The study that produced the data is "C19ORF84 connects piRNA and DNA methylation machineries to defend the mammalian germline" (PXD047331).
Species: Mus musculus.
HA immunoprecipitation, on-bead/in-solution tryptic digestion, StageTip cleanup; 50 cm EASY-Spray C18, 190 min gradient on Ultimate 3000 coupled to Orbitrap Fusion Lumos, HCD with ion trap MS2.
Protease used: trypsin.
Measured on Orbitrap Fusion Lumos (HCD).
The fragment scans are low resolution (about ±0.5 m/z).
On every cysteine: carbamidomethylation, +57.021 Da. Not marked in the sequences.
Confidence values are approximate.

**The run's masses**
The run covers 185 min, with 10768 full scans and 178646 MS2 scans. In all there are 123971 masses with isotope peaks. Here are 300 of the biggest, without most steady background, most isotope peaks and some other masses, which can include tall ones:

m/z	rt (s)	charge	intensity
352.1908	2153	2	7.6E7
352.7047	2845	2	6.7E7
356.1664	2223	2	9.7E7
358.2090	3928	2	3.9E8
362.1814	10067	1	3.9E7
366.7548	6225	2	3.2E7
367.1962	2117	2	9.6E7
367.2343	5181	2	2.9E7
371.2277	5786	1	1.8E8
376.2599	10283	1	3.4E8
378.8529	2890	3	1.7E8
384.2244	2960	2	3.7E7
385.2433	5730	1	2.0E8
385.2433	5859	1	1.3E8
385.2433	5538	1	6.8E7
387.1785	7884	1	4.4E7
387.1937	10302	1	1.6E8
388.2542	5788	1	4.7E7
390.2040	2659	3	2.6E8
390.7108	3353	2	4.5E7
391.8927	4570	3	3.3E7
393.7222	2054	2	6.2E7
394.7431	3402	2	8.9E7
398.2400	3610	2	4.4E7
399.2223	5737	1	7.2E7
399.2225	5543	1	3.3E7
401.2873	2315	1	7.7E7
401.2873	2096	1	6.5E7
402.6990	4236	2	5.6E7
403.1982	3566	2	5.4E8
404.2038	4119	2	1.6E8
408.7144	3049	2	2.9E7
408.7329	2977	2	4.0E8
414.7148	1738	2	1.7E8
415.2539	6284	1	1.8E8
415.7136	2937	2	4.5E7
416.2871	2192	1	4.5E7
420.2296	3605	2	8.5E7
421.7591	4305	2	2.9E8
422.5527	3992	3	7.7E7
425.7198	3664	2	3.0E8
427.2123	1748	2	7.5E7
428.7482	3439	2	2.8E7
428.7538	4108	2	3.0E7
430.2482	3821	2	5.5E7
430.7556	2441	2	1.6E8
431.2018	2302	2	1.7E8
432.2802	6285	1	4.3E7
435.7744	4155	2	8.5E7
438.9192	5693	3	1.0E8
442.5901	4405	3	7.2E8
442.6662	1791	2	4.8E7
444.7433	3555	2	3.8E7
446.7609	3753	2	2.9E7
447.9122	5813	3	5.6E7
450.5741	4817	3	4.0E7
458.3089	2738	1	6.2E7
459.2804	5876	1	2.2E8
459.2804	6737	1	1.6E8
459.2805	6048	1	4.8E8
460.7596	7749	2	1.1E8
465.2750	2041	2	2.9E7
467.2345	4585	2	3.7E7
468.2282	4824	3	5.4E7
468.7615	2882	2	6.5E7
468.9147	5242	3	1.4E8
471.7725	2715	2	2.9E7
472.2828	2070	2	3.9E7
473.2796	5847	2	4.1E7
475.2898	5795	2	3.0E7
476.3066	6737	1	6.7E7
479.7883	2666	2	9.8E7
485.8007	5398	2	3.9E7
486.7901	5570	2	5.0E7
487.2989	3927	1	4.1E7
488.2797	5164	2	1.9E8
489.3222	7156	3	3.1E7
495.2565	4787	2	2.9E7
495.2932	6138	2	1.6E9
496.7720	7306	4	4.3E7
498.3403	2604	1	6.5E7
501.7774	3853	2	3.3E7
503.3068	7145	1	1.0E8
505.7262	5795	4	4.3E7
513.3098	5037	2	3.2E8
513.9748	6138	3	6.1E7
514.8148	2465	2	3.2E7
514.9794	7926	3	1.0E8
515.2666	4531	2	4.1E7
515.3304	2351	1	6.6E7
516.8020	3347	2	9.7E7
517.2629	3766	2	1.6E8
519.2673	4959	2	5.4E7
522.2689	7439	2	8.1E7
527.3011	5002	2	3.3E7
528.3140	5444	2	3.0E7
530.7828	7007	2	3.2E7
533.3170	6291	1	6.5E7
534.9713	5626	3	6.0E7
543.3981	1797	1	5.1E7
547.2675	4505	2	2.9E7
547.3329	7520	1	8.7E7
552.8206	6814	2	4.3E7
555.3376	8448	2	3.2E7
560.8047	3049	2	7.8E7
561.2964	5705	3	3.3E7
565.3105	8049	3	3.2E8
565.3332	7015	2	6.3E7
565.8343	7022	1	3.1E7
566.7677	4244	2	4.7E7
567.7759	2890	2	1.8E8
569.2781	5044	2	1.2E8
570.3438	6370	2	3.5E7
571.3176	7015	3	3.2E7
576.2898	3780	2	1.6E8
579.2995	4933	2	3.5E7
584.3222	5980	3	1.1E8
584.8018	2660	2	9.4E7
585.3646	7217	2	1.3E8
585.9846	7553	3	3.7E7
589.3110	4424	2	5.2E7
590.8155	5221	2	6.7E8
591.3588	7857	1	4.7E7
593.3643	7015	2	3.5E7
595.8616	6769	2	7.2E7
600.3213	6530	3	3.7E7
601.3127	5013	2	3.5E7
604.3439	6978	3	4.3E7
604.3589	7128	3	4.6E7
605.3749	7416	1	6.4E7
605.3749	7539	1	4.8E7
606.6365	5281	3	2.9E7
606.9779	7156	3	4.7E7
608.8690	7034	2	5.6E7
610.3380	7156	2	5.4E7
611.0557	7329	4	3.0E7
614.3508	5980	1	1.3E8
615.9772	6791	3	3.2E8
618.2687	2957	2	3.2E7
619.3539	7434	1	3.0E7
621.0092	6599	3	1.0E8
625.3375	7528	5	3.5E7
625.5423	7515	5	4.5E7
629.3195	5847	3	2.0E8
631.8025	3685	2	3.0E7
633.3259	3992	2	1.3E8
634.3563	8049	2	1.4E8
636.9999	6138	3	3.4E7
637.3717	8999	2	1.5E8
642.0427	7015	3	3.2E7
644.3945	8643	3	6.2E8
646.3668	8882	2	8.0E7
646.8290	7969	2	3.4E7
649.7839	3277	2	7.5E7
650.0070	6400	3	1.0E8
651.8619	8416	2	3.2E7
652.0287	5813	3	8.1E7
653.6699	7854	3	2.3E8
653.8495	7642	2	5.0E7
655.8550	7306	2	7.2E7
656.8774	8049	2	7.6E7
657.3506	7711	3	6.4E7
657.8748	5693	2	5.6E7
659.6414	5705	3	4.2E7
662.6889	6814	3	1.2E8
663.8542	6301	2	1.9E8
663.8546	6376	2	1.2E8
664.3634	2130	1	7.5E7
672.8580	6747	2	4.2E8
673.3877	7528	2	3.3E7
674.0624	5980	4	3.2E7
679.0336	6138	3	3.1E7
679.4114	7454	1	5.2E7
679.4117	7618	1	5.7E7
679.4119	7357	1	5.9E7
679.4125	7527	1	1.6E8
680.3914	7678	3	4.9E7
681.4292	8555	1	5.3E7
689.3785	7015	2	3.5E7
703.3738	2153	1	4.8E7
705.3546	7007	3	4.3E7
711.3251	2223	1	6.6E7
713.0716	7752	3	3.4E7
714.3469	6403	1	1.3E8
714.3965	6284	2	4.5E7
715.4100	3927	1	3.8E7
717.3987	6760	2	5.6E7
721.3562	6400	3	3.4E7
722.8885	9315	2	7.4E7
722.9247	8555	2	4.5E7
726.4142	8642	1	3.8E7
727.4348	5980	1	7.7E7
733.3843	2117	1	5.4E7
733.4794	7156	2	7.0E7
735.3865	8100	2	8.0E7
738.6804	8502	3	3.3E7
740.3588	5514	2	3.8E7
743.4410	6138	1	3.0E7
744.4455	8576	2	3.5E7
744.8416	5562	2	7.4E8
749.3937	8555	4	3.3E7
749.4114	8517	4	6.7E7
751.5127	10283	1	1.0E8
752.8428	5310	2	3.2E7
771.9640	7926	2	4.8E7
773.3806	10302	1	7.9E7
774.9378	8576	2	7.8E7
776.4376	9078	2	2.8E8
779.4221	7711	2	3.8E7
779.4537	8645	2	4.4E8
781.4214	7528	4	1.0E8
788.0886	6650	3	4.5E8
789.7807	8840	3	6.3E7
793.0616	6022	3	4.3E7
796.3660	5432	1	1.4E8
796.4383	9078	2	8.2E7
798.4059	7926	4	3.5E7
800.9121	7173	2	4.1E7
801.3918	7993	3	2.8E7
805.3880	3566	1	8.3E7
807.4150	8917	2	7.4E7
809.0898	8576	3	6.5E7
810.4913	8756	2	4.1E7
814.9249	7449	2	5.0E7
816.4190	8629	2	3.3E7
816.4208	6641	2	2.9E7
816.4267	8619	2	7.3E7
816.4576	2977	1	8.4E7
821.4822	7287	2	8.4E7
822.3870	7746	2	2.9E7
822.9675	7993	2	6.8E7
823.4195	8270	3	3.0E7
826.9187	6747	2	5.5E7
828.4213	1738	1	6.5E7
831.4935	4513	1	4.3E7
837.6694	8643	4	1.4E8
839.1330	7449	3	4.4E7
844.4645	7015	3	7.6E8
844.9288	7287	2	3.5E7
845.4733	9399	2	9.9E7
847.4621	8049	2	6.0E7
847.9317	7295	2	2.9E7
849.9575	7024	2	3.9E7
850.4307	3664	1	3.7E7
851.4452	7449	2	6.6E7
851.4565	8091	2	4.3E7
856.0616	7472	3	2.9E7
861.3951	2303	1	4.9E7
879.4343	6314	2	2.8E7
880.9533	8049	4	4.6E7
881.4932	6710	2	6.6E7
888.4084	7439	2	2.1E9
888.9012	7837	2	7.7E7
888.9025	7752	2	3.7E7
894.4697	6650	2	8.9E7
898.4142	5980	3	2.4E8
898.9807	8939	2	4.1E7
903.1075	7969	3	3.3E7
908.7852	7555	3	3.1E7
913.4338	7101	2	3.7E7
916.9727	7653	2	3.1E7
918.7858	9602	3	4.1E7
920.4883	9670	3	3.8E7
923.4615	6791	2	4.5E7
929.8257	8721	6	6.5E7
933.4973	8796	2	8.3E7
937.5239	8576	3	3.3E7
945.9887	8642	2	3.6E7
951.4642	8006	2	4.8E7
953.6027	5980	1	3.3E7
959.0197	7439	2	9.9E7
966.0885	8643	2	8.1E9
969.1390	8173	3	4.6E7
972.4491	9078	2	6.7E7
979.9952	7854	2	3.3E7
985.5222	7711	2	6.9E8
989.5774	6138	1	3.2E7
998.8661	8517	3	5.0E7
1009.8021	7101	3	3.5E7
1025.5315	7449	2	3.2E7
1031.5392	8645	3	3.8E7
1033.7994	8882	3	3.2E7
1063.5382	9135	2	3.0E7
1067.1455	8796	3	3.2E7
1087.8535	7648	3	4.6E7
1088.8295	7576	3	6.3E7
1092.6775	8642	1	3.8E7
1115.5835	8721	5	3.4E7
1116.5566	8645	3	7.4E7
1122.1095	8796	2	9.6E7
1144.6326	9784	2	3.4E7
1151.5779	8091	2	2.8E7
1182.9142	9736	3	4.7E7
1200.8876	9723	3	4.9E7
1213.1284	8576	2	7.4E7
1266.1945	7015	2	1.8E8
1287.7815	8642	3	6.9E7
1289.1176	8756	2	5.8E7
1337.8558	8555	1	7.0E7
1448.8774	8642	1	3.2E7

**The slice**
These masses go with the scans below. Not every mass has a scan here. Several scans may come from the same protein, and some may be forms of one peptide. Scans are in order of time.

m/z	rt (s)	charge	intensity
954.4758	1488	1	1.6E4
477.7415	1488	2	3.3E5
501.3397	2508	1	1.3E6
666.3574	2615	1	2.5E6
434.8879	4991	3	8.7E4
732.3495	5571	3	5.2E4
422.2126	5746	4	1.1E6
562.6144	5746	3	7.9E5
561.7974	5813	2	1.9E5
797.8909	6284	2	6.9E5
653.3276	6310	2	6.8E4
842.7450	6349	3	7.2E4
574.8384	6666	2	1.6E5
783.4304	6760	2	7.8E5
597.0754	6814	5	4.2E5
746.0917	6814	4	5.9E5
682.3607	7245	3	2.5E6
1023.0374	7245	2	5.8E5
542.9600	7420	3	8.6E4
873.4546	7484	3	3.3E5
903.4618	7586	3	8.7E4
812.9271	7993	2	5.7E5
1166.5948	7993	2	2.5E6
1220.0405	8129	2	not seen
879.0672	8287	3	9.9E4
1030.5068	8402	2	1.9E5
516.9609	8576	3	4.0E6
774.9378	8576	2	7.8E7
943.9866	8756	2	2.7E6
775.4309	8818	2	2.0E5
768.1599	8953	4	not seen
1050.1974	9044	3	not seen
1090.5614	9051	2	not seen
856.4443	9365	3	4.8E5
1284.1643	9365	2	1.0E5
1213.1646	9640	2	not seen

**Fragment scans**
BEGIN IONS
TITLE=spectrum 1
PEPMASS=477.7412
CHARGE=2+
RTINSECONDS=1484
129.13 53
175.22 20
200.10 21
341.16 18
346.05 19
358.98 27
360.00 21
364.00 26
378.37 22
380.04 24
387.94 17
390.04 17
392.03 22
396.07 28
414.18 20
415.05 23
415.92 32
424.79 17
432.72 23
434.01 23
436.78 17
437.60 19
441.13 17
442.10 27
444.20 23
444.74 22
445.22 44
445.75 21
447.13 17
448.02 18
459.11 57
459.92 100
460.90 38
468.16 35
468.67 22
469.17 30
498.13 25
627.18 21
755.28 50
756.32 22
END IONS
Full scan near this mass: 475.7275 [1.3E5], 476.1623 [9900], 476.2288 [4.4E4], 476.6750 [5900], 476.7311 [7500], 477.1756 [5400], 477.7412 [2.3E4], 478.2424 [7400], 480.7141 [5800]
Identified fragments: y1 +R = 175.22; y4 +HEG = 498.13; y5 +E = 627.18; y6 +Q = 755.28; y6^2 = 378.37; b2 +AK = 200.10; parent-H2O^2 = 468.67; y6+i = 756.32
Proposed sequence: AKQEHEGR - 0.98

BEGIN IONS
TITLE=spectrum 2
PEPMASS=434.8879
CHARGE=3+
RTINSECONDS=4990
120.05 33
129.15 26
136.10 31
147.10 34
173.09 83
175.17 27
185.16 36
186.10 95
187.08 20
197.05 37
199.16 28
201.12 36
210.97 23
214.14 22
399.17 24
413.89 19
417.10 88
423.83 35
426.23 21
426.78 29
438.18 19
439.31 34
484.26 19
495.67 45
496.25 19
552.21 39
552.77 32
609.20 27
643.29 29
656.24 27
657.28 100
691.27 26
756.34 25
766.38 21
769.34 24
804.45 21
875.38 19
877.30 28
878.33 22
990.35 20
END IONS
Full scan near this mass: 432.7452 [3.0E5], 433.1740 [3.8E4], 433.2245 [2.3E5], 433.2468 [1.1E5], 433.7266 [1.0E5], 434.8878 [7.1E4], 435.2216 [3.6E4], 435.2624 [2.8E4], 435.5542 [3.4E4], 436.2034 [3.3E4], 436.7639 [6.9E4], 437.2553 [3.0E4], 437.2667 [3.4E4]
Identified fragments: y1 +K = 147.10; y3 +DH = 399.17; y5 +YE = 691.27; y6 +W = 877.30; y6^2 = 439.31; y7 +I = 990.35; y7^2 = 495.67; b2 +NV = 214.14; b4 +VI = 426.23; y1-H2O = 129.15; b2-NH3 = 197.05; a2 = 186.10; immonium Y = 136.10
Proposed sequence: NVVIWYEDHK - 0.99

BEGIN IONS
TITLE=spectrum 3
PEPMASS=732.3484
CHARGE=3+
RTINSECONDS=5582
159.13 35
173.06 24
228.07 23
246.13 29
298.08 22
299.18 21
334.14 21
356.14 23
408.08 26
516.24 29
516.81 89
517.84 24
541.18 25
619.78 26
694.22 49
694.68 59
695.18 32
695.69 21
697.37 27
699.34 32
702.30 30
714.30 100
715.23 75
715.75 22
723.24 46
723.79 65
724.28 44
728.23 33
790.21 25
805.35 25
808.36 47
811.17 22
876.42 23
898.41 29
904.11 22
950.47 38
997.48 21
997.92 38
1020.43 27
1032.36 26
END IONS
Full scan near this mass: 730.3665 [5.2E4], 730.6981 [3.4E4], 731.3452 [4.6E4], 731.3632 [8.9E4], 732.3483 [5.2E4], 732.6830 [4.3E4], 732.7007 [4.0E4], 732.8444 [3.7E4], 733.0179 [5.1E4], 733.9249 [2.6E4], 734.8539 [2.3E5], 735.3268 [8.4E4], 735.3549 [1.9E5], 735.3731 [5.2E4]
Identified fragments: y9 = 1032.36; y9^2 = 516.81; y12^2 +PEE = 694.68; y18^2 = 1020.43; b8 = 808.36; b8-H2O = 790.21
Proposed sequence: VGDPPQTLPEEPM[+15.9949]EVQGAER - 0.60

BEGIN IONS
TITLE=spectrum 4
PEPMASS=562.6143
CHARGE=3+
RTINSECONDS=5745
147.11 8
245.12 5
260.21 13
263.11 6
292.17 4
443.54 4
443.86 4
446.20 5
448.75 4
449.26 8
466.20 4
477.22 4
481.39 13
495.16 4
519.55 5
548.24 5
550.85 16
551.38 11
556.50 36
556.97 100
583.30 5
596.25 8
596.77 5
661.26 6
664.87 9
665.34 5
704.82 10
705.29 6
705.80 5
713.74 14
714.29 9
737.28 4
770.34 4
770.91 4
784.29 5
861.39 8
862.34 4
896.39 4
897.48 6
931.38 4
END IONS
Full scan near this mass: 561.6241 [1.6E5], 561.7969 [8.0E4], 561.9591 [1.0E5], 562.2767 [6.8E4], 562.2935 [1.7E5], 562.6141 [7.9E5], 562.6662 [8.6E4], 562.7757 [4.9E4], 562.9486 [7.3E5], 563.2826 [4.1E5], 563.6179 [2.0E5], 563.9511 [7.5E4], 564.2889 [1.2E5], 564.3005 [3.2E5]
Identified fragments: y1 +K = 147.11; y2 +I = 260.21; y4 +GE = 446.20; y5 +H = 583.30; y5^2 = 292.17; y7 +SN = 784.29; y8 +F = 931.38; y8^2 = 466.20; y10^2 +FL = 596.25; y11^2 +H = 664.87; y12^3 +L = 481.39; b2 +ED = 245.12; b4 +LH = 495.16; b12^2 = 713.74; b4-H2O = 477.22; b6-H2O = 737.28; b12-H2O^2 = 704.82; parent-H2O^3 = 556.97
Proposed sequence: EDLHFLFSNHGEIK - 0.99

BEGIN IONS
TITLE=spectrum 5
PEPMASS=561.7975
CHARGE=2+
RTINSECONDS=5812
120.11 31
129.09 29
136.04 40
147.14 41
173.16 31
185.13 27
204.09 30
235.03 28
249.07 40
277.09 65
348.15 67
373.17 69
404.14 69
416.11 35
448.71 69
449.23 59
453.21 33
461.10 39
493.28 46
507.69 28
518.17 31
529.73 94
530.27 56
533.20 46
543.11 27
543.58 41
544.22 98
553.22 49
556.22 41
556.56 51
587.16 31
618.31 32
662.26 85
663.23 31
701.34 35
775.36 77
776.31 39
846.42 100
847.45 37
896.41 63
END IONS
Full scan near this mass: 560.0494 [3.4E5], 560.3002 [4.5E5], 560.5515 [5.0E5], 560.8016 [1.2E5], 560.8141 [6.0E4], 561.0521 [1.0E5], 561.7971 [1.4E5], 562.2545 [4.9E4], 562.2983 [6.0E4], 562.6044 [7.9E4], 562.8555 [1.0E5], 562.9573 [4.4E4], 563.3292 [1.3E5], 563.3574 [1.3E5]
Identified fragments: y1 +K = 147.14; y2 +G = 204.09; y6 = 662.26; y7 +I = 775.36; y8 +A = 846.42; b2 +M[+15.9949]E = 277.09; b3 +A = 348.15; b4 +I = 461.10; y1-H2O = 129.09; a2 = 249.07; y6+i = 663.23; y7+i = 776.31; y8+i = 847.45
Proposed sequence: M[+15.9949]EAITPFLGK - 0.99

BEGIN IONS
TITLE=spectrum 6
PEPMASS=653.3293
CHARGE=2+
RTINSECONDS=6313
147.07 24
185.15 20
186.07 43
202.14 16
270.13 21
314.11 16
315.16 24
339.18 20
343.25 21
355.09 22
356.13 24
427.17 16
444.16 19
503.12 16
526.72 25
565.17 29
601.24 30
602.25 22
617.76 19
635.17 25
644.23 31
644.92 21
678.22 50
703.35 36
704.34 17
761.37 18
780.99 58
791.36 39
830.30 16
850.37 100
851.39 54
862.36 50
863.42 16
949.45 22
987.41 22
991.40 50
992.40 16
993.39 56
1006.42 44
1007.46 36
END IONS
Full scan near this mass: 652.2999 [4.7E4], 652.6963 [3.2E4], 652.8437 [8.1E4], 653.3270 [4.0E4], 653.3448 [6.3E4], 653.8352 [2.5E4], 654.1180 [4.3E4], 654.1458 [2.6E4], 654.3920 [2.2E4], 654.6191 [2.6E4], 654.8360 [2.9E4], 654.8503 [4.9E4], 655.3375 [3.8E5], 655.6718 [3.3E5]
Identified fragments: y4 = 565.17; y5 +L = 678.22; y6 +L = 791.36; y7 +A = 862.36; y8 +E = 991.40; b2 +NS = 202.14; b3 +L = 315.16; b4 +E = 444.16; b4-NH3 = 427.17; parent-H2O^2 = 644.23; y7+i = 863.42; y8+i = 992.40
Proposed sequence: NSLEALLQDM[+15.9949]R - 0.99

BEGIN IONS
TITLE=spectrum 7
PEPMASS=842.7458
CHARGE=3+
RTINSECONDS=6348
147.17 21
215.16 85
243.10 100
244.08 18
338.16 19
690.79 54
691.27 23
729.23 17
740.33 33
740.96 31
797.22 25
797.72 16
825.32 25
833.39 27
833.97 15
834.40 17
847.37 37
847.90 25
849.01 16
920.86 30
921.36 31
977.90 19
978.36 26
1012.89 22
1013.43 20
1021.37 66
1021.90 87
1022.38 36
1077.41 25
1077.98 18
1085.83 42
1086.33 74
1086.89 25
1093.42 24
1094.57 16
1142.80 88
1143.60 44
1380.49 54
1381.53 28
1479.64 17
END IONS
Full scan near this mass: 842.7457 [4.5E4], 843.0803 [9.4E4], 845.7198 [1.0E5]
Identified fragments: y1 +K = 147.17; y11 = 1093.42; y14 +GDD = 1380.49; y14^2 = 690.79; y15 +V = 1479.64; y15^2 = 740.33; y16^2 +L = 797.22; y17^2 +T = 847.37; y18^2 +F = 921.36; y19^2 +N = 978.36; y20^2 +S = 1021.90; y21^2 +E = 1086.33; y22^2 +L = 1142.80; b2 +EL = 243.10; b7 = 833.39; b3-H2O = 338.16; a2 = 215.16; y20-NH3^2 or y20-H2O^2 = 1012.89; y21-NH3^2 or y21-H2O^2 = 1077.41; y11+i = 1094.57; y14+i = 1381.53
Proposed sequence: ELLESNFTLVGDDGTNKEATSTGK - 0.90

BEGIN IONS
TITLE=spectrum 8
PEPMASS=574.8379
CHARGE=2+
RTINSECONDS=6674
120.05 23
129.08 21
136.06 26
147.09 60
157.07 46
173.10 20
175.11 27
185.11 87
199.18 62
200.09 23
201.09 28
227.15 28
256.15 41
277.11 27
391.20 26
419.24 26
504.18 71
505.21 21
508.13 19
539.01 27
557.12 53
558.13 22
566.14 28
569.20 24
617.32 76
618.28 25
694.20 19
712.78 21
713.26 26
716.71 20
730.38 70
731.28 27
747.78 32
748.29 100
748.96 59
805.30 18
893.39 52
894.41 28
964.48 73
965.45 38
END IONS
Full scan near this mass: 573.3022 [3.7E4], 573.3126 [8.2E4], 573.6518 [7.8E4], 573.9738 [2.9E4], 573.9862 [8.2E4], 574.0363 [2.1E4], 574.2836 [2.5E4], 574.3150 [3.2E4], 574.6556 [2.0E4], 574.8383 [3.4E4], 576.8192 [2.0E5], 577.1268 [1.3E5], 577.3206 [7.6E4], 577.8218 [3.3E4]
Identified fragments: y1 +R = 175.11; y4 +SLE = 504.18; y5 +I = 617.32; y6 +L = 730.38; y7 +Y = 893.39; y8 +A = 964.48; b2 +LA = 185.11; b3 +A = 256.15; b4 +Y = 419.24; a4 = 391.20; a2 or y1-H2O = 157.07; immonium Y = 136.06; y4+i = 505.21; y5+i = 618.28; y6+i = 731.28; y7+i = 894.41; y8+i = 965.45
Proposed sequence: LAAYLISLER - 0.99

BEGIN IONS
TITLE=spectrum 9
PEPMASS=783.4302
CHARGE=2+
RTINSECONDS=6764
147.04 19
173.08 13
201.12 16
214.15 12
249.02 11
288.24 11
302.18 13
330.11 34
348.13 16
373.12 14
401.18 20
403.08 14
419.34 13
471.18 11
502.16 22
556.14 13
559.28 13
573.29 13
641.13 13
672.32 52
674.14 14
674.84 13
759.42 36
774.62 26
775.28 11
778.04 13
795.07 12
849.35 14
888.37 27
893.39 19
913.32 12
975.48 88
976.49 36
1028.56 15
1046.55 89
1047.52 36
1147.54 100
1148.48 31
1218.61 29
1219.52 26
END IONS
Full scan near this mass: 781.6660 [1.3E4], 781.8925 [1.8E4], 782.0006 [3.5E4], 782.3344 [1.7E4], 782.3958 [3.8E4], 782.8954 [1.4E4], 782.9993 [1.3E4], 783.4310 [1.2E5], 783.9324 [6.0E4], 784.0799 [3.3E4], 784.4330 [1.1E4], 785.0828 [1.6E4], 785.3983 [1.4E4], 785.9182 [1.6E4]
Identified fragments: y2 +IR = 288.24; y6 = 672.32; y7 +S = 759.42; y8 +E = 888.37; y9 +S = 975.48; y10 +A = 1046.55; y11 +T = 1147.54; y12 +A = 1218.61; b2 +VT = 201.12; b3 +F = 348.13; b4 +A = 419.34; y10-H2O = 1028.56; b3-H2O = 330.11; b5-H2O = 502.16; b6-H2O = 573.29; a2 = 173.08; b4-H2O or y3 = 401.18; parent-H2O^2 = 774.62; y9+i = 976.49; y10+i = 1047.52; y11+i = 1148.48; y12+i = 1219.52
Proposed sequence: VTFATASESSALLIR - 0.99

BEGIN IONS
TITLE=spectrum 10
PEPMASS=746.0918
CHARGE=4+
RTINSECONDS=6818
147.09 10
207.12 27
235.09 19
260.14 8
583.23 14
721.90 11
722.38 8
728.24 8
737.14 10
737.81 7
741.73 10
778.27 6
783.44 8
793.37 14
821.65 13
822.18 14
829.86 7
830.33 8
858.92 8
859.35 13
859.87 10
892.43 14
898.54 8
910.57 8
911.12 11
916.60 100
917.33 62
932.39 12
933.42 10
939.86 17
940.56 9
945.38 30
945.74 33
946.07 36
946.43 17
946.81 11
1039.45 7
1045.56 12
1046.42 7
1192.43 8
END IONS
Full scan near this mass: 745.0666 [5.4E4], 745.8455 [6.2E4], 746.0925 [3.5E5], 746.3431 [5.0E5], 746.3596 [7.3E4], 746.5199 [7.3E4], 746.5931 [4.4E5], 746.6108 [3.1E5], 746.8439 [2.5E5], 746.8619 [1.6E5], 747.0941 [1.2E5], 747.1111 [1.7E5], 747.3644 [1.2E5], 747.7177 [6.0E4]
Compared with scan 4, the neutral mass is about 1295.52 Da heavier. The peaks in common include scan 4's y1, y2 and y5.
Identified fragments: y1 +K = 147.09; y2 +I = 260.14; y5 +HGE = 583.23; y8 +FSN[+0.9840] = 932.39; y9 +L = 1045.56; y12^2 +LHF = 721.90; y20^3 = 821.65; y23^3 +GDL = 916.60; y24^3 +S = 945.38; b2 +FS = 235.09; a2 = 207.12; parent-H2O^4 = 741.73; y9+i = 1046.42
Proposed sequence: FSGDLDDQTCREDLHFLFSN[+0.9840]HGEIK - 0.95

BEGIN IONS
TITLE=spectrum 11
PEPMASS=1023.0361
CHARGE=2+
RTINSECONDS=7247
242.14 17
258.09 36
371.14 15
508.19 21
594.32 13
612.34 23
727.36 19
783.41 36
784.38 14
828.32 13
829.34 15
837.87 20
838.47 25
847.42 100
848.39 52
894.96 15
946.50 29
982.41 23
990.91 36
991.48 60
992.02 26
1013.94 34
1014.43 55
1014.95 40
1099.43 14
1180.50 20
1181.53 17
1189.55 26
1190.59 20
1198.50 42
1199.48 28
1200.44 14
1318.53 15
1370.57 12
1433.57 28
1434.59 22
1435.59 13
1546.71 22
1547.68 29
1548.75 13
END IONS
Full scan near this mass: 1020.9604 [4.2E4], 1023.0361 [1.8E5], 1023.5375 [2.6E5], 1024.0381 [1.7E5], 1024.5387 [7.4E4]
Identified fragments: y4 = 508.19; y7 +PLE = 847.42; y8 +V = 946.50; y10 +GW = 1189.55; y11 +E = 1318.53; y12 +D = 1433.57; y13 +L = 1546.71; y14^2 +K = 837.87; y15^2 +I = 894.96; b2 +EQ = 258.09; b3 +I = 371.14; b5 +KL = 612.34; b6 +D = 727.36; b9 +EGW = 1099.43; b10 +V = 1198.50; y2-H2O = 242.14; y7-H2O = 829.34; b5-H2O = 594.32; b10-H2O = 1180.50; a7 = 828.32; parent-H2O^2 = 1014.43; parent-NH3^2 = 1014.95; y7+i = 848.39; y10+i = 1190.59; b10+i = 1199.48; y12+i = 1434.59
Proposed sequence: EQIKLDEGWVPLETM[+15.9949]IK - 0.99

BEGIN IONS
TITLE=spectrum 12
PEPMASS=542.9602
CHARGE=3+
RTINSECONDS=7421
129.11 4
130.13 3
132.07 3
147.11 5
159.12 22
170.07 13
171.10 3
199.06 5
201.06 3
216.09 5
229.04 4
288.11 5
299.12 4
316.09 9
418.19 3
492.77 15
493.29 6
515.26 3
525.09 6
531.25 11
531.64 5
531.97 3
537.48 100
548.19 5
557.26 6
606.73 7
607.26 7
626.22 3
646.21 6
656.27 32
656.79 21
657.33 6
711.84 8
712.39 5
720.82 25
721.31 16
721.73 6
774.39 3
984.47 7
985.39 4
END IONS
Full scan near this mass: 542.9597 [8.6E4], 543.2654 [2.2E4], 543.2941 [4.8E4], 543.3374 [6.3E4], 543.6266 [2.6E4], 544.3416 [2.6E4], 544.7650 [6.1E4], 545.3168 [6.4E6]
Identified fragments: y3 +GWR = 418.19; y4 +I = 531.25; y5 +D = 646.21; y6 +K = 774.39; y8 +PL = 984.47; y8^2 = 492.77; y9^2 +E = 557.26; y10^2 +V = 606.73; y11^2 +V = 656.27; y12^2 +E = 720.82; b2 +WE = 316.09; a2 = 288.11; immonium W = 159.12; y8+i = 985.39
Proposed sequence: WEVVEPLKDIGWR - 0.99

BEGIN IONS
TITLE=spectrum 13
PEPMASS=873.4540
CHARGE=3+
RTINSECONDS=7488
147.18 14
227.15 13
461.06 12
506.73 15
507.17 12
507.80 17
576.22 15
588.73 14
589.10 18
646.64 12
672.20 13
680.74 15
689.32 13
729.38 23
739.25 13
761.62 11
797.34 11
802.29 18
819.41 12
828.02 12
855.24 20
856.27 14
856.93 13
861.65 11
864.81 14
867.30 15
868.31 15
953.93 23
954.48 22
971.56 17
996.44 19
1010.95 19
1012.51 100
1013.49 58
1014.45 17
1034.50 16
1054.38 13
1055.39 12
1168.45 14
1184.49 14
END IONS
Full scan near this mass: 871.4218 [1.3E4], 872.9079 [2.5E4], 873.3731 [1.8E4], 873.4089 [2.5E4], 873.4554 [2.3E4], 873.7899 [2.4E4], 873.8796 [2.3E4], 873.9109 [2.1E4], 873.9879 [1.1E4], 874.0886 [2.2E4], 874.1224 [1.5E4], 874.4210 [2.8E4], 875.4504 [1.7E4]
Identified fragments: y1 +K = 147.18; y4 +SVQ = 461.06; y5 +D = 576.22; y6 +L = 689.32; y7 +L = 802.29; y9 +PL = 1012.51; y9^2 = 506.73; b10^2 = 589.10; b11^2 +D = 646.64; y6-NH3 = 672.20; b9-NH3 = 996.44; b5 or b9^2 = 507.17
Proposed sequence: GAQLHQSQYYDTTLPLLLDSVQK - 0.90

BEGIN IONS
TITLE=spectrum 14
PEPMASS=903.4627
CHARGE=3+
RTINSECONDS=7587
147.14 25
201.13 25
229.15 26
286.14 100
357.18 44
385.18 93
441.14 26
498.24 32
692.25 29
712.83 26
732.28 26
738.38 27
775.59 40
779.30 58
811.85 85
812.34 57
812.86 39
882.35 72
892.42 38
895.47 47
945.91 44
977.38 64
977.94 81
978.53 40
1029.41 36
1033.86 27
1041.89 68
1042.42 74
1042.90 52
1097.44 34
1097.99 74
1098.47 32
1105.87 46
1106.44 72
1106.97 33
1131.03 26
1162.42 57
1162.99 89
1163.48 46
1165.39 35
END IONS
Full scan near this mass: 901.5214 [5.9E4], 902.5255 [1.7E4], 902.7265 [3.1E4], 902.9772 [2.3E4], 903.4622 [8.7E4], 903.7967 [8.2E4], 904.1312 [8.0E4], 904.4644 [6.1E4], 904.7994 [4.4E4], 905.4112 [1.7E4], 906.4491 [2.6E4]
Identified fragments: y6 = 692.25; y7 +S = 779.30; y8 +L = 892.42; y9 +H = 1029.41; y13^2 = 712.83; y15^2 +PT = 811.85; y18^2 +M[+15.9949]PS = 977.94; y19^2 +E = 1042.42; y20^2 +Q = 1106.44; y21^2 +L = 1162.99; y21^3 = 775.59; b2 +DL = 229.15; b3 +G = 286.14; b4 +V = 385.18; b5 +L = 498.24; b7-NH3 = 738.38; a2 = 201.13
Proposed sequence: DLGVLQEM[+15.9949]PSPTGPQLHLSPTFATR - 0.99

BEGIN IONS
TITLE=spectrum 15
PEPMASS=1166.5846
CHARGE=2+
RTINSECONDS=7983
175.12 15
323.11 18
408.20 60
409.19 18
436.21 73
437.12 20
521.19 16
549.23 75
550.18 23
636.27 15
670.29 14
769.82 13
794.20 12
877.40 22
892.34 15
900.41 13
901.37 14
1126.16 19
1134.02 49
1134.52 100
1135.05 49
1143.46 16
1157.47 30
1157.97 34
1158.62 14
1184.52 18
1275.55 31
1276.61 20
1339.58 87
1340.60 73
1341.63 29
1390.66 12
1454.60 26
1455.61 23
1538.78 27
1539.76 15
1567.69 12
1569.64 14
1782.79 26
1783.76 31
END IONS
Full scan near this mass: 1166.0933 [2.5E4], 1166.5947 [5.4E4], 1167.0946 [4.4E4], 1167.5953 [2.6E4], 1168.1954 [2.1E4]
Identified fragments: y1 +R = 175.12; y9 = 901.37; y12 +PAD = 1184.52; y15 +PEK = 1538.78; y15^2 = 769.82; b6 = 794.20; parent-H2O^2 = 1157.97; y15+i = 1539.76
Proposed sequence: FCEELDPEKPADALATSLGLR - 0.90

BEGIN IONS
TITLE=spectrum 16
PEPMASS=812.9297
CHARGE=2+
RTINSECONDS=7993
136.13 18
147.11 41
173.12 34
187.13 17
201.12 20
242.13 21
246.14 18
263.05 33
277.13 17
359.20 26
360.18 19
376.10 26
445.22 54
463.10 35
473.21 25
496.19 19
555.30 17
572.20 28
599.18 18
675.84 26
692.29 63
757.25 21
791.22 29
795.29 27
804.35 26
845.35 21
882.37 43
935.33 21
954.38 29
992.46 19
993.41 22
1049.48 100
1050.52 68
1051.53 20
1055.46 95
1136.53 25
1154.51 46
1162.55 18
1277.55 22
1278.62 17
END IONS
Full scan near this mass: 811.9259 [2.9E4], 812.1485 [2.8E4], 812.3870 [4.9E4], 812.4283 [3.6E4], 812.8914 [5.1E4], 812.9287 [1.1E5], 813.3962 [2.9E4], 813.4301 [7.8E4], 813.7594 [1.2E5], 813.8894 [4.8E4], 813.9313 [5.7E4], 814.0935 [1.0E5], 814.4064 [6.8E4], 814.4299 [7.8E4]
Identified fragments: y1 +K = 147.11; y2 +V = 246.14; y3 +L = 359.20; y7 = 845.35; y8 +F = 992.46; y9 +G = 1049.48; y10 +L = 1162.55; y11 +D = 1277.55; b2 +SI = 201.12; b4 +M[+15.9949]D = 463.10; b4-H2O = 445.22; a2 = 173.12; y9+i = 1050.52; y11+i = 1278.62
Proposed sequence: SIM[+15.9949]DLGFCNVILVK - 0.99

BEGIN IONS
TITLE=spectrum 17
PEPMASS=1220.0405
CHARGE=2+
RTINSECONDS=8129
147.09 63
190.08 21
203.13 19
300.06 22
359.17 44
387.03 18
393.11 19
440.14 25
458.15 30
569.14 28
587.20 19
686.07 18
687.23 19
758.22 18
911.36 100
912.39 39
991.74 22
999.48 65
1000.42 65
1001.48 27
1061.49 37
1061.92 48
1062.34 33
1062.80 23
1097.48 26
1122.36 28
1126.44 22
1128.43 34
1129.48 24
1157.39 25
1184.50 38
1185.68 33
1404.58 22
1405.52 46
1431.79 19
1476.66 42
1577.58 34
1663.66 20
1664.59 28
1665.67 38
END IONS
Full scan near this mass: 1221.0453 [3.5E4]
Identified fragments: y1 +K = 147.09; y3 +LV = 359.17; y4 +V = 458.15; y5 +E = 587.20; y9 = 999.48; y10 +E = 1128.43; y12 +M[+15.9949]E = 1404.58; y15 +STA = 1663.66; y17^2 +SA = 911.36; y20^2 +PSD = 1061.49; b1 +[+42.0106]-M[+15.9949] = 190.08; y4-H2O = 440.14; b6-H2O = 687.23; b7-H2O = 758.22; y10+i = 1129.48
Proposed sequence: [+42.0106]-M[+15.9949]EPSDSASTAM[+15.9949]EEPDSLEVLVK - 0.99

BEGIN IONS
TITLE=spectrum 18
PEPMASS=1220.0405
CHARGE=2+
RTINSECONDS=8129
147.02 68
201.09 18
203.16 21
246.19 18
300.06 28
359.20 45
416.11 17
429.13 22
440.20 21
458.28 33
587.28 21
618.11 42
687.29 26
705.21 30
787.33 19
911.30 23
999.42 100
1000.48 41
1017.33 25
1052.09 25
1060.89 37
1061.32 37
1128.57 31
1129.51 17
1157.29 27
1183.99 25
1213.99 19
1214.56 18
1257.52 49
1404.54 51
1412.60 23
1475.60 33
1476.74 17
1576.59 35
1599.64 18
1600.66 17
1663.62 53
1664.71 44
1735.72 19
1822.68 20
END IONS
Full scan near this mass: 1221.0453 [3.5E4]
Same precursor as scan 17 and at about the same time. The peaks in common include scan 17's y4, y5, y9, y10, y12, y15, y17^2 and y20^2.
Identified fragments: y1 +K = 147.02; y2 +V = 246.19; y3 +L = 359.20; y4 +V = 458.28; y5 +E = 587.28; y7 +SL = 787.33; y9 +PD = 999.42; y10 +E = 1128.57; y11 +E = 1257.52; y12 +M[+15.9949] = 1404.54; y13 +A = 1475.60; y14 +T = 1576.59; y15 +S = 1663.62; y17^2 +SA = 911.30; y20^2 +PSD = 1061.32; b3 +[+42.0106]-M[+15.9949]EP = 416.11; b5 +SD = 618.11; b6 +S = 705.21; y4-H2O = 440.20; y20-H2O^2 = 1052.09; b10-H2O = 1017.33; y9+i = 1000.48; y10+i = 1129.51; y13+i = 1476.74; y15+i = 1664.71
Proposed sequence: [+42.0106]-M[+15.9949]EPSDSASTAM[+15.9949]EEPDSLEVLVK - 0.99

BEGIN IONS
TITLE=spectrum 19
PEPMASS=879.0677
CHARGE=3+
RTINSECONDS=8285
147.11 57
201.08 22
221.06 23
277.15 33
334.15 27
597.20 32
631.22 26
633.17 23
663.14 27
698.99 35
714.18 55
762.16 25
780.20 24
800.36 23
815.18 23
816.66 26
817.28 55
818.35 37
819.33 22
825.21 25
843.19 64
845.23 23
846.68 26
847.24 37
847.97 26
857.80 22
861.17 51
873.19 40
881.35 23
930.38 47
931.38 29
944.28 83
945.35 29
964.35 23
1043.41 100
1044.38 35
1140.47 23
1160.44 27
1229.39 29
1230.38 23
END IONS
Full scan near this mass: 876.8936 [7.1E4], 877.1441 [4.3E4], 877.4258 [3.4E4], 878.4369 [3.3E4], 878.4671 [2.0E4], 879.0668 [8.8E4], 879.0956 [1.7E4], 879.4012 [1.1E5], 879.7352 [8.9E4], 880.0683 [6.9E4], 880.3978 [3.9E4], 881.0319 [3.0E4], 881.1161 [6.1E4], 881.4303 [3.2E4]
Identified fragments: y1 +K = 147.11; y6 = 714.18; y7 +E = 843.19; y8 +T = 944.28; y11 +GEV = 1229.39; b2 +YG = 221.06; b3 +L = 334.15; b6 +PDS = 633.17; b8 +LA = 817.28; b9 +I = 930.38; b16^2 = 846.68; y7-H2O = 825.21; y9 or b10 = 1043.41; parent-H2O^3 = 873.19; b8+i = 818.35; b9+i = 931.38; y11+i = 1230.38
Proposed sequence: YGLPDSLAILSEM[+15.9949]GEVTEGMM[+31.9898]DTK - 0.50 / YGLPDSLAILSEM[+15.9949]GEVTEGM[+31.9898]MDTK - 0.35

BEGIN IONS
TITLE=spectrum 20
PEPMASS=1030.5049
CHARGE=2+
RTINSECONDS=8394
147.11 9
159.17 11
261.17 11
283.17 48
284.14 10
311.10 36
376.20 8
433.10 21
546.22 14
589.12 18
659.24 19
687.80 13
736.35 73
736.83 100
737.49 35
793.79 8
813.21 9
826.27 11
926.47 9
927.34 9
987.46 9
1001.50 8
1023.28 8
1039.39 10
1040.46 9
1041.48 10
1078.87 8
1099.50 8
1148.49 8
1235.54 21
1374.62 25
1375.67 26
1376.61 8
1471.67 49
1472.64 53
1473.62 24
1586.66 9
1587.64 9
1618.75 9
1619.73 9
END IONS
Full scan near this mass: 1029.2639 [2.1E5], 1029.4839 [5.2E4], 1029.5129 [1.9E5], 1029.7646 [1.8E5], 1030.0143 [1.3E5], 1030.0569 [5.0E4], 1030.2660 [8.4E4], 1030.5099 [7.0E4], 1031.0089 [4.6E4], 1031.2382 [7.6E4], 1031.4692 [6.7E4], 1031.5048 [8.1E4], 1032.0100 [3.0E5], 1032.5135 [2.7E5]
Identified fragments: y1 +K = 147.11; y2 +N = 261.17; y3 +D = 376.20; y4 +G = 433.10; y5 +I = 546.22; y6 +I = 659.24; y9 +QTI = 1001.50; y10 +F = 1148.49; y12 +PE = 1374.62; y12^2 = 687.80; y13 +P = 1471.67; y13^2 = 736.83; y14 +D = 1586.66; y14^2 = 793.79; b2 +FY = 311.10; b4 +YD = 589.12; b8-H2O = 1041.48; a2 = 283.17; y12+i = 1375.67; y13+i = 1472.64; y14+i = 1587.64
Proposed sequence: FYYDPPEFQTIIIGDNK - 0.99

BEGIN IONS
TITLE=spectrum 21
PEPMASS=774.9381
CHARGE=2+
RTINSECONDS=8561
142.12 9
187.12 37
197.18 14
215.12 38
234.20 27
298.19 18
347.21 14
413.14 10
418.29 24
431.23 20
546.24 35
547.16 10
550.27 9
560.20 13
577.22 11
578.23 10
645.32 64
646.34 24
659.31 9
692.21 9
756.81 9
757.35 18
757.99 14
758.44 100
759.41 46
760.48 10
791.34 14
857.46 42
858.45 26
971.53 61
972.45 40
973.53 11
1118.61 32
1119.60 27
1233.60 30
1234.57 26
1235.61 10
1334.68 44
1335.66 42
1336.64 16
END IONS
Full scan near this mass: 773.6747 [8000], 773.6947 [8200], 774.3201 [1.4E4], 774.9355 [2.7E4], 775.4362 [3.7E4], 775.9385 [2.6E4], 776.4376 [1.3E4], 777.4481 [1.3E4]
Identified fragments: y2 +SK = 234.20; y3 +L = 347.21; y4 +A = 418.29; y5 +Q = 546.24; y6 +V = 645.32; y7 +I = 758.44; y8 +V = 857.46; y9 +N = 971.53; y10 +F = 1118.61; y11 +D = 1233.60; y12 +T = 1334.68; b2 +LT = 215.12; b4 +TD = 431.23; b5 +F = 578.23; b6 +N = 692.21; b7 +V = 791.34; b2-H2O = 197.18; b3-H2O = 298.19; b4-H2O = 413.14; b5-H2O = 560.20; a2 = 187.12; a5 = 550.27; y5+i = 547.16; y6+i = 646.34; y7+i = 759.41; y8+i = 858.45; y9+i = 972.45; y10+i = 1119.60; y11+i = 1234.57; y12+i = 1335.66
Proposed sequence: LTTDFNVIVQALSK - 0.99

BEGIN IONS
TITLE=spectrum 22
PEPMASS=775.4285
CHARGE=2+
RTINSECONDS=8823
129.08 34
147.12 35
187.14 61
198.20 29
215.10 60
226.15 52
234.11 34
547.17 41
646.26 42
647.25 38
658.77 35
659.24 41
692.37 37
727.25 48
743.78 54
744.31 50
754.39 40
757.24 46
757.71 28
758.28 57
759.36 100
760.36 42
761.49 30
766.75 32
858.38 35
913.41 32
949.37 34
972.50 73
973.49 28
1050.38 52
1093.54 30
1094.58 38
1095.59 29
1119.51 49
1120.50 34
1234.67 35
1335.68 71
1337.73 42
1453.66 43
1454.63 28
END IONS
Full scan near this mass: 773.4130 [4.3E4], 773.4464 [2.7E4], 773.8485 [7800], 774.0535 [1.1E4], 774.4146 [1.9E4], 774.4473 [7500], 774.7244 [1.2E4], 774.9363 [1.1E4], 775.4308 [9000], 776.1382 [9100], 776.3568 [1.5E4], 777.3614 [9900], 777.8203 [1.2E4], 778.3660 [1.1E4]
Relative to scan 21, the neutral mass is about 0.98 Da heavier. The peaks in common include that scan's b2, b6 and y2.
Identified fragments: y1 +K = 147.12; y2 +S = 234.11; y5 +Q[+0.9840]AL = 547.17; y6 +V = 646.26; y7 +I = 759.36; y8 +V = 858.38; y9 +N = 972.50; y10 +F = 1119.51; y11 +D = 1234.67; y12 +T = 1335.68; b2 +LT = 215.10; b6 = 692.37; y1-H2O = 129.08; a2 = 187.14; parent-H2O^2 = 766.75; y7+i = 760.36; y9+i = 973.49; y10+i = 1120.50
Proposed sequence: LTTDFNVIVQ[+0.9840]ALSK - 0.95

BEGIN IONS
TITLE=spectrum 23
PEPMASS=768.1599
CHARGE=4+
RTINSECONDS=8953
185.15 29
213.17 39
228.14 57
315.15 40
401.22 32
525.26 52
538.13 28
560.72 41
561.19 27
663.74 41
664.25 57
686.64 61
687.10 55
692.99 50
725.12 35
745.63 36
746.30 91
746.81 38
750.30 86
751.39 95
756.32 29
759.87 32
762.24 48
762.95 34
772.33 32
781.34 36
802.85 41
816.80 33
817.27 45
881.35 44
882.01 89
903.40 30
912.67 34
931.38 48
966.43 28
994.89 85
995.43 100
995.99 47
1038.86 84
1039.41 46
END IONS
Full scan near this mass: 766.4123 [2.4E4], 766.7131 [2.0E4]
Identified fragments: y3 +IIR = 401.22; y7 = 931.38; y14^2 = 817.27; y15^2 +E = 881.35; y21^3 = 772.33; b2 +VL = 213.17; b7 = 756.32; b5-H2O = 538.13; a2 = 185.15; b9 or y17^2 = 966.43
Proposed sequence: VLLDDTVPLTAAVEASQSLQSHTEYIIR - 0.90

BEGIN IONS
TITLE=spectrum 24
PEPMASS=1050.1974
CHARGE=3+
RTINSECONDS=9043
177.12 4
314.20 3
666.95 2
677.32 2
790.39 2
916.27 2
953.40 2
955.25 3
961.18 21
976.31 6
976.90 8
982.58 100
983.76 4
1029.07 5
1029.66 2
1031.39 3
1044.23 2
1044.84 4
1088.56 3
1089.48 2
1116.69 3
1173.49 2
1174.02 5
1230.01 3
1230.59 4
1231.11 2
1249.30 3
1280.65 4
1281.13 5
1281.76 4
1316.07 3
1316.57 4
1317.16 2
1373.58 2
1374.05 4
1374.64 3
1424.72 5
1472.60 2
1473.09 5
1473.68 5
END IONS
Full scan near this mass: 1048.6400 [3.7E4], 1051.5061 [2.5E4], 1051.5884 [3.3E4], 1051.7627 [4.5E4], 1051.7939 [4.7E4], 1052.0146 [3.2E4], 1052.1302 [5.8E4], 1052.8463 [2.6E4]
Identified fragments: y5 = 677.32; y6 +L = 790.39; y9 +GQI = 1088.56; y19^2 = 1173.49; y20^2 +L = 1230.01; y21^2 +T = 1280.65; y22^2 +A = 1316.07; y23^2 +D = 1373.58; y23^3 = 916.27; y25^2 +PT = 1472.60; y25^3 = 982.58; a2 = 177.12; y9+i = 1089.48
Proposed sequence: GFPTDATLDDIKEWLDDKGQILNIQM[+15.9949]R - 0.90

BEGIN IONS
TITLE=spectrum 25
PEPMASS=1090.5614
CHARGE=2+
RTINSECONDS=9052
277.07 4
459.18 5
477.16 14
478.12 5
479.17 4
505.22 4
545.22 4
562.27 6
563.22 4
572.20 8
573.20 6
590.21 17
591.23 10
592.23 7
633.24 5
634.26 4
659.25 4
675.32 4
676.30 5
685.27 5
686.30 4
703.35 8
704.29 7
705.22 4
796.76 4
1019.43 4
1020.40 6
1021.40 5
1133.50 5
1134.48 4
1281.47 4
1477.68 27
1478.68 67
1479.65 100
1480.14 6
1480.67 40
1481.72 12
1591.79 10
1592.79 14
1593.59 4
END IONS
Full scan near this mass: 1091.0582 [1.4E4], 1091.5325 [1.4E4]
Identified fragments: y4 = 505.22; y6 +GA = 633.24; y10 = 1019.43; y14 = 1477.68; b4 = 477.16; b5 +L = 590.21; b6 +L = 703.35; b4-H2O = 459.18; b5-H2O = 572.20; b6-H2O = 685.27; a5 = 562.27; a6 = 675.32; a9 = 1020.40; a10 = 1133.50; b4+i = 478.12
Proposed sequence: LSM[+15.9949]ELLPTFLSEAVGACAVR - 0.90

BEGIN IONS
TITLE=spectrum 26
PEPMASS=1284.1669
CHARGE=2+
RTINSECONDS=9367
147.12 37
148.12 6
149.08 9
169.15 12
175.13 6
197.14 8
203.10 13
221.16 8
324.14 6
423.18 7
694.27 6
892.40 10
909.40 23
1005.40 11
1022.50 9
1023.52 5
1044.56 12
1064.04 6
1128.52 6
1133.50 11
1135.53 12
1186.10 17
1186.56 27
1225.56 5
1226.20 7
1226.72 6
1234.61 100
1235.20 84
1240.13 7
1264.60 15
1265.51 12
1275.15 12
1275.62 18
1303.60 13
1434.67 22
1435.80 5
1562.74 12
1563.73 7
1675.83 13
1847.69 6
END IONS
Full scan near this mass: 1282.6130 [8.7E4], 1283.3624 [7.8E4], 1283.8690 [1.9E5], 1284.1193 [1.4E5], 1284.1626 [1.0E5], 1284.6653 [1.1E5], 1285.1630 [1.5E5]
Identified fragments: y1 +R = 175.13; y5 = 694.27; y7 +SQ = 909.40; y8 +L = 1022.50; y9 +L = 1135.53; y10 +E = 1264.60; y12 +GI = 1434.67; y13 +Q = 1562.74; y14 +L = 1675.83; y17^2 +PWE = 1044.56; y20^2 +PEG = 1186.56; y21^2 +P = 1234.61; b2 +VP = 197.14; b4 +PE = 423.18; b8 = 892.40; b9 +L = 1005.40; b10 +Q = 1133.50; b12 +GI = 1303.60; y18-H2O^2 = 1064.04; y19-H2O^2 = 1128.52; y21-H2O^2 = 1225.56; a2 = 169.15; parent-H2O^2 = 1275.15; y8+i = 1023.52; y10+i = 1265.51; y12+i = 1435.80; y13+i = 1563.73
Proposed sequence: VPPEGPWELQGIELLSQNELYR - 0.99

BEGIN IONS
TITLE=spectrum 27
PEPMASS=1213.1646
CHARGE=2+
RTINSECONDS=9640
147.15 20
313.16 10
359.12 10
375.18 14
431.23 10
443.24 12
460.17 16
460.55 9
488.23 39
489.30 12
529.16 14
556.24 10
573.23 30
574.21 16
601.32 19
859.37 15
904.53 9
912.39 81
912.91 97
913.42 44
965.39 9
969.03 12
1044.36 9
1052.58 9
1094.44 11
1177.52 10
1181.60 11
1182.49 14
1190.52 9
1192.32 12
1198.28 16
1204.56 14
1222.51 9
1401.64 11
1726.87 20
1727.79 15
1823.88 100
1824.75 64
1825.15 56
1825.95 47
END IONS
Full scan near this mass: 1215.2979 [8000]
Identified fragments: y3 +LAR = 359.12; y5 +GI = 529.16; y8 +NSE = 859.37; y13 = 1401.64; y16 +PEV = 1726.87; y17 +P = 1823.88; y17^2 = 912.91; y18^2 +L = 969.03; b5 = 488.23; b6 +L = 601.32; a4 = 313.16; a5 = 460.17; a6 = 573.23; parent-NH3^2 = 1204.56; b5+i = 489.30; y16+i = 1727.79; y17+i = 1824.75
Proposed sequence: LGGLFLPPEVNLSLDNSEGILAR via the M+1 peak - 0.90

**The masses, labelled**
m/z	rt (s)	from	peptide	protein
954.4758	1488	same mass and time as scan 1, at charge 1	AKQEHEGR	Ssb
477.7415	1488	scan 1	AKQEHEGR	Ssb
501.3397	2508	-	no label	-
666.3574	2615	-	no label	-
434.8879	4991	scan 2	NVVIWYEDHK	Znf653
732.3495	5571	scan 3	VGDPPQTLPEEPM[+15.9949]EVQGAER (uncertain)	Bag6, if the peptide is right
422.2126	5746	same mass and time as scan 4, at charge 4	EDLHFLFSNHGEIK	Ssb
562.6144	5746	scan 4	EDLHFLFSNHGEIK	Ssb
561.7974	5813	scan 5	M[+15.9949]EAITPFLGK	Gpat2
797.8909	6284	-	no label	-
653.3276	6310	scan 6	NSLEALLQDM[+15.9949]R	Vrk3
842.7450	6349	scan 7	ELLESNFTLVGDDGTNKEATSTGK	Ccdc47
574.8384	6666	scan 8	LAAYLISLER	Znf653
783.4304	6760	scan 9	VTFATASESSALLIR	Pxk
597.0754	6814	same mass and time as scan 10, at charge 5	FSGDLDDQTCREDLHFLFSN[+0.9840]HGEIK	Ssb
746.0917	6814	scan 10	FSGDLDDQTCREDLHFLFSN[+0.9840]HGEIK	Ssb
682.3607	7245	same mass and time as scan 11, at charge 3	EQIKLDEGWVPLETM[+15.9949]IK	Ssb
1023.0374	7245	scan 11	EQIKLDEGWVPLETM[+15.9949]IK	Ssb
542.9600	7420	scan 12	WEVVEPLKDIGWR	Pxk
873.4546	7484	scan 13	GAQLHQSQYYDTTLPLLLDSVQK	Fer
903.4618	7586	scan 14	DLGVLQEM[+15.9949]PSPTGPQLHLSPTFATR	Gpat2
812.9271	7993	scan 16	SIM[+15.9949]DLGFCNVILVK	Gpat2
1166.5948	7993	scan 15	FCEELDPEKPADALATSLGLR	Hpf1
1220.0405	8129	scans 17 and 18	[+42.0106]-M[+15.9949]EPSDSASTAM[+15.9949]EEPDSLEVLVK	Bag6
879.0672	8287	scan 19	YGLPDSLAILSEM[+15.9949]GEVTEGMM[+31.9898]DTK (site uncertain)	Ccdc47
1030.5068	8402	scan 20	FYYDPPEFQTIIIGDNK	Hpf1
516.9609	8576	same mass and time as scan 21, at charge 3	LTTDFNVIVQALSK	Ssb
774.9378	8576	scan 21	LTTDFNVIVQALSK	Ssb
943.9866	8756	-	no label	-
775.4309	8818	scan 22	LTTDFNVIVQ[+0.9840]ALSK	Ssb
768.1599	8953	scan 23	VLLDDTVPLTAAVEASQSLQSHTEYIIR	Pxk
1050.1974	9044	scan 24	GFPTDATLDDIKEWLDDKGQILNIQM[+15.9949]R	Ssb
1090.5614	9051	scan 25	LSM[+15.9949]ELLPTFLSEAVGACAVR	Gpat2
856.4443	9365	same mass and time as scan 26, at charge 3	VPPEGPWELQGIELLSQNELYR	Gpat2
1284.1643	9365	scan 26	VPPEGPWELQGIELLSQNELYR	Gpat2
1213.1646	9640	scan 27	LGGLFLPPEVNLSLDNSEGILAR via the M+1 peak	Gpat2

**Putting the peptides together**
- Scans 1, 4, 10, 11, 21, 22 and 24: 6 peptides of Lupus La protein homolog (Ssb, P32067). These scans cover residues 38-54, 61-74, 117-143, 207-214 and 235-259 of its 415 residues.
- Scans 2 and 8: 2 peptides of Zinc finger protein 653 (Znf653, Q6YND2). These scans cover residues 81-90 and 123-132 of its 615 residues.
- Scans 5, 14, 16, 25, 26 and 27: 6 peptides of Glycerol-3-phosphate acyltransferase 2, mitochondrial (Gpat2, Q14DK4). These scans cover residues 33-42, 66-79, 246-268, 548-567, 574-595 and 761-785 of its 801 residues.
- Scans 7 and 19: 2 peptides of PAT complex subunit CCDC47 (Ccdc47, Q9D024). These scans cover residues 173-196 and 293-316 of its 483 residues.
- Scans 9, 12 and 23: 3 peptides of PX domain-containing protein kinase-like protein (Pxk, Q8BX57). These scans cover residues 12-39, 146-158 and 212-226 of its 582 residues.
- Scans 15 and 20: 2 peptides of Histone PARylation factor 1 (Hpf1, Q8CFE2). These scans cover residues 59-79 and 108-124 of its 346 residues.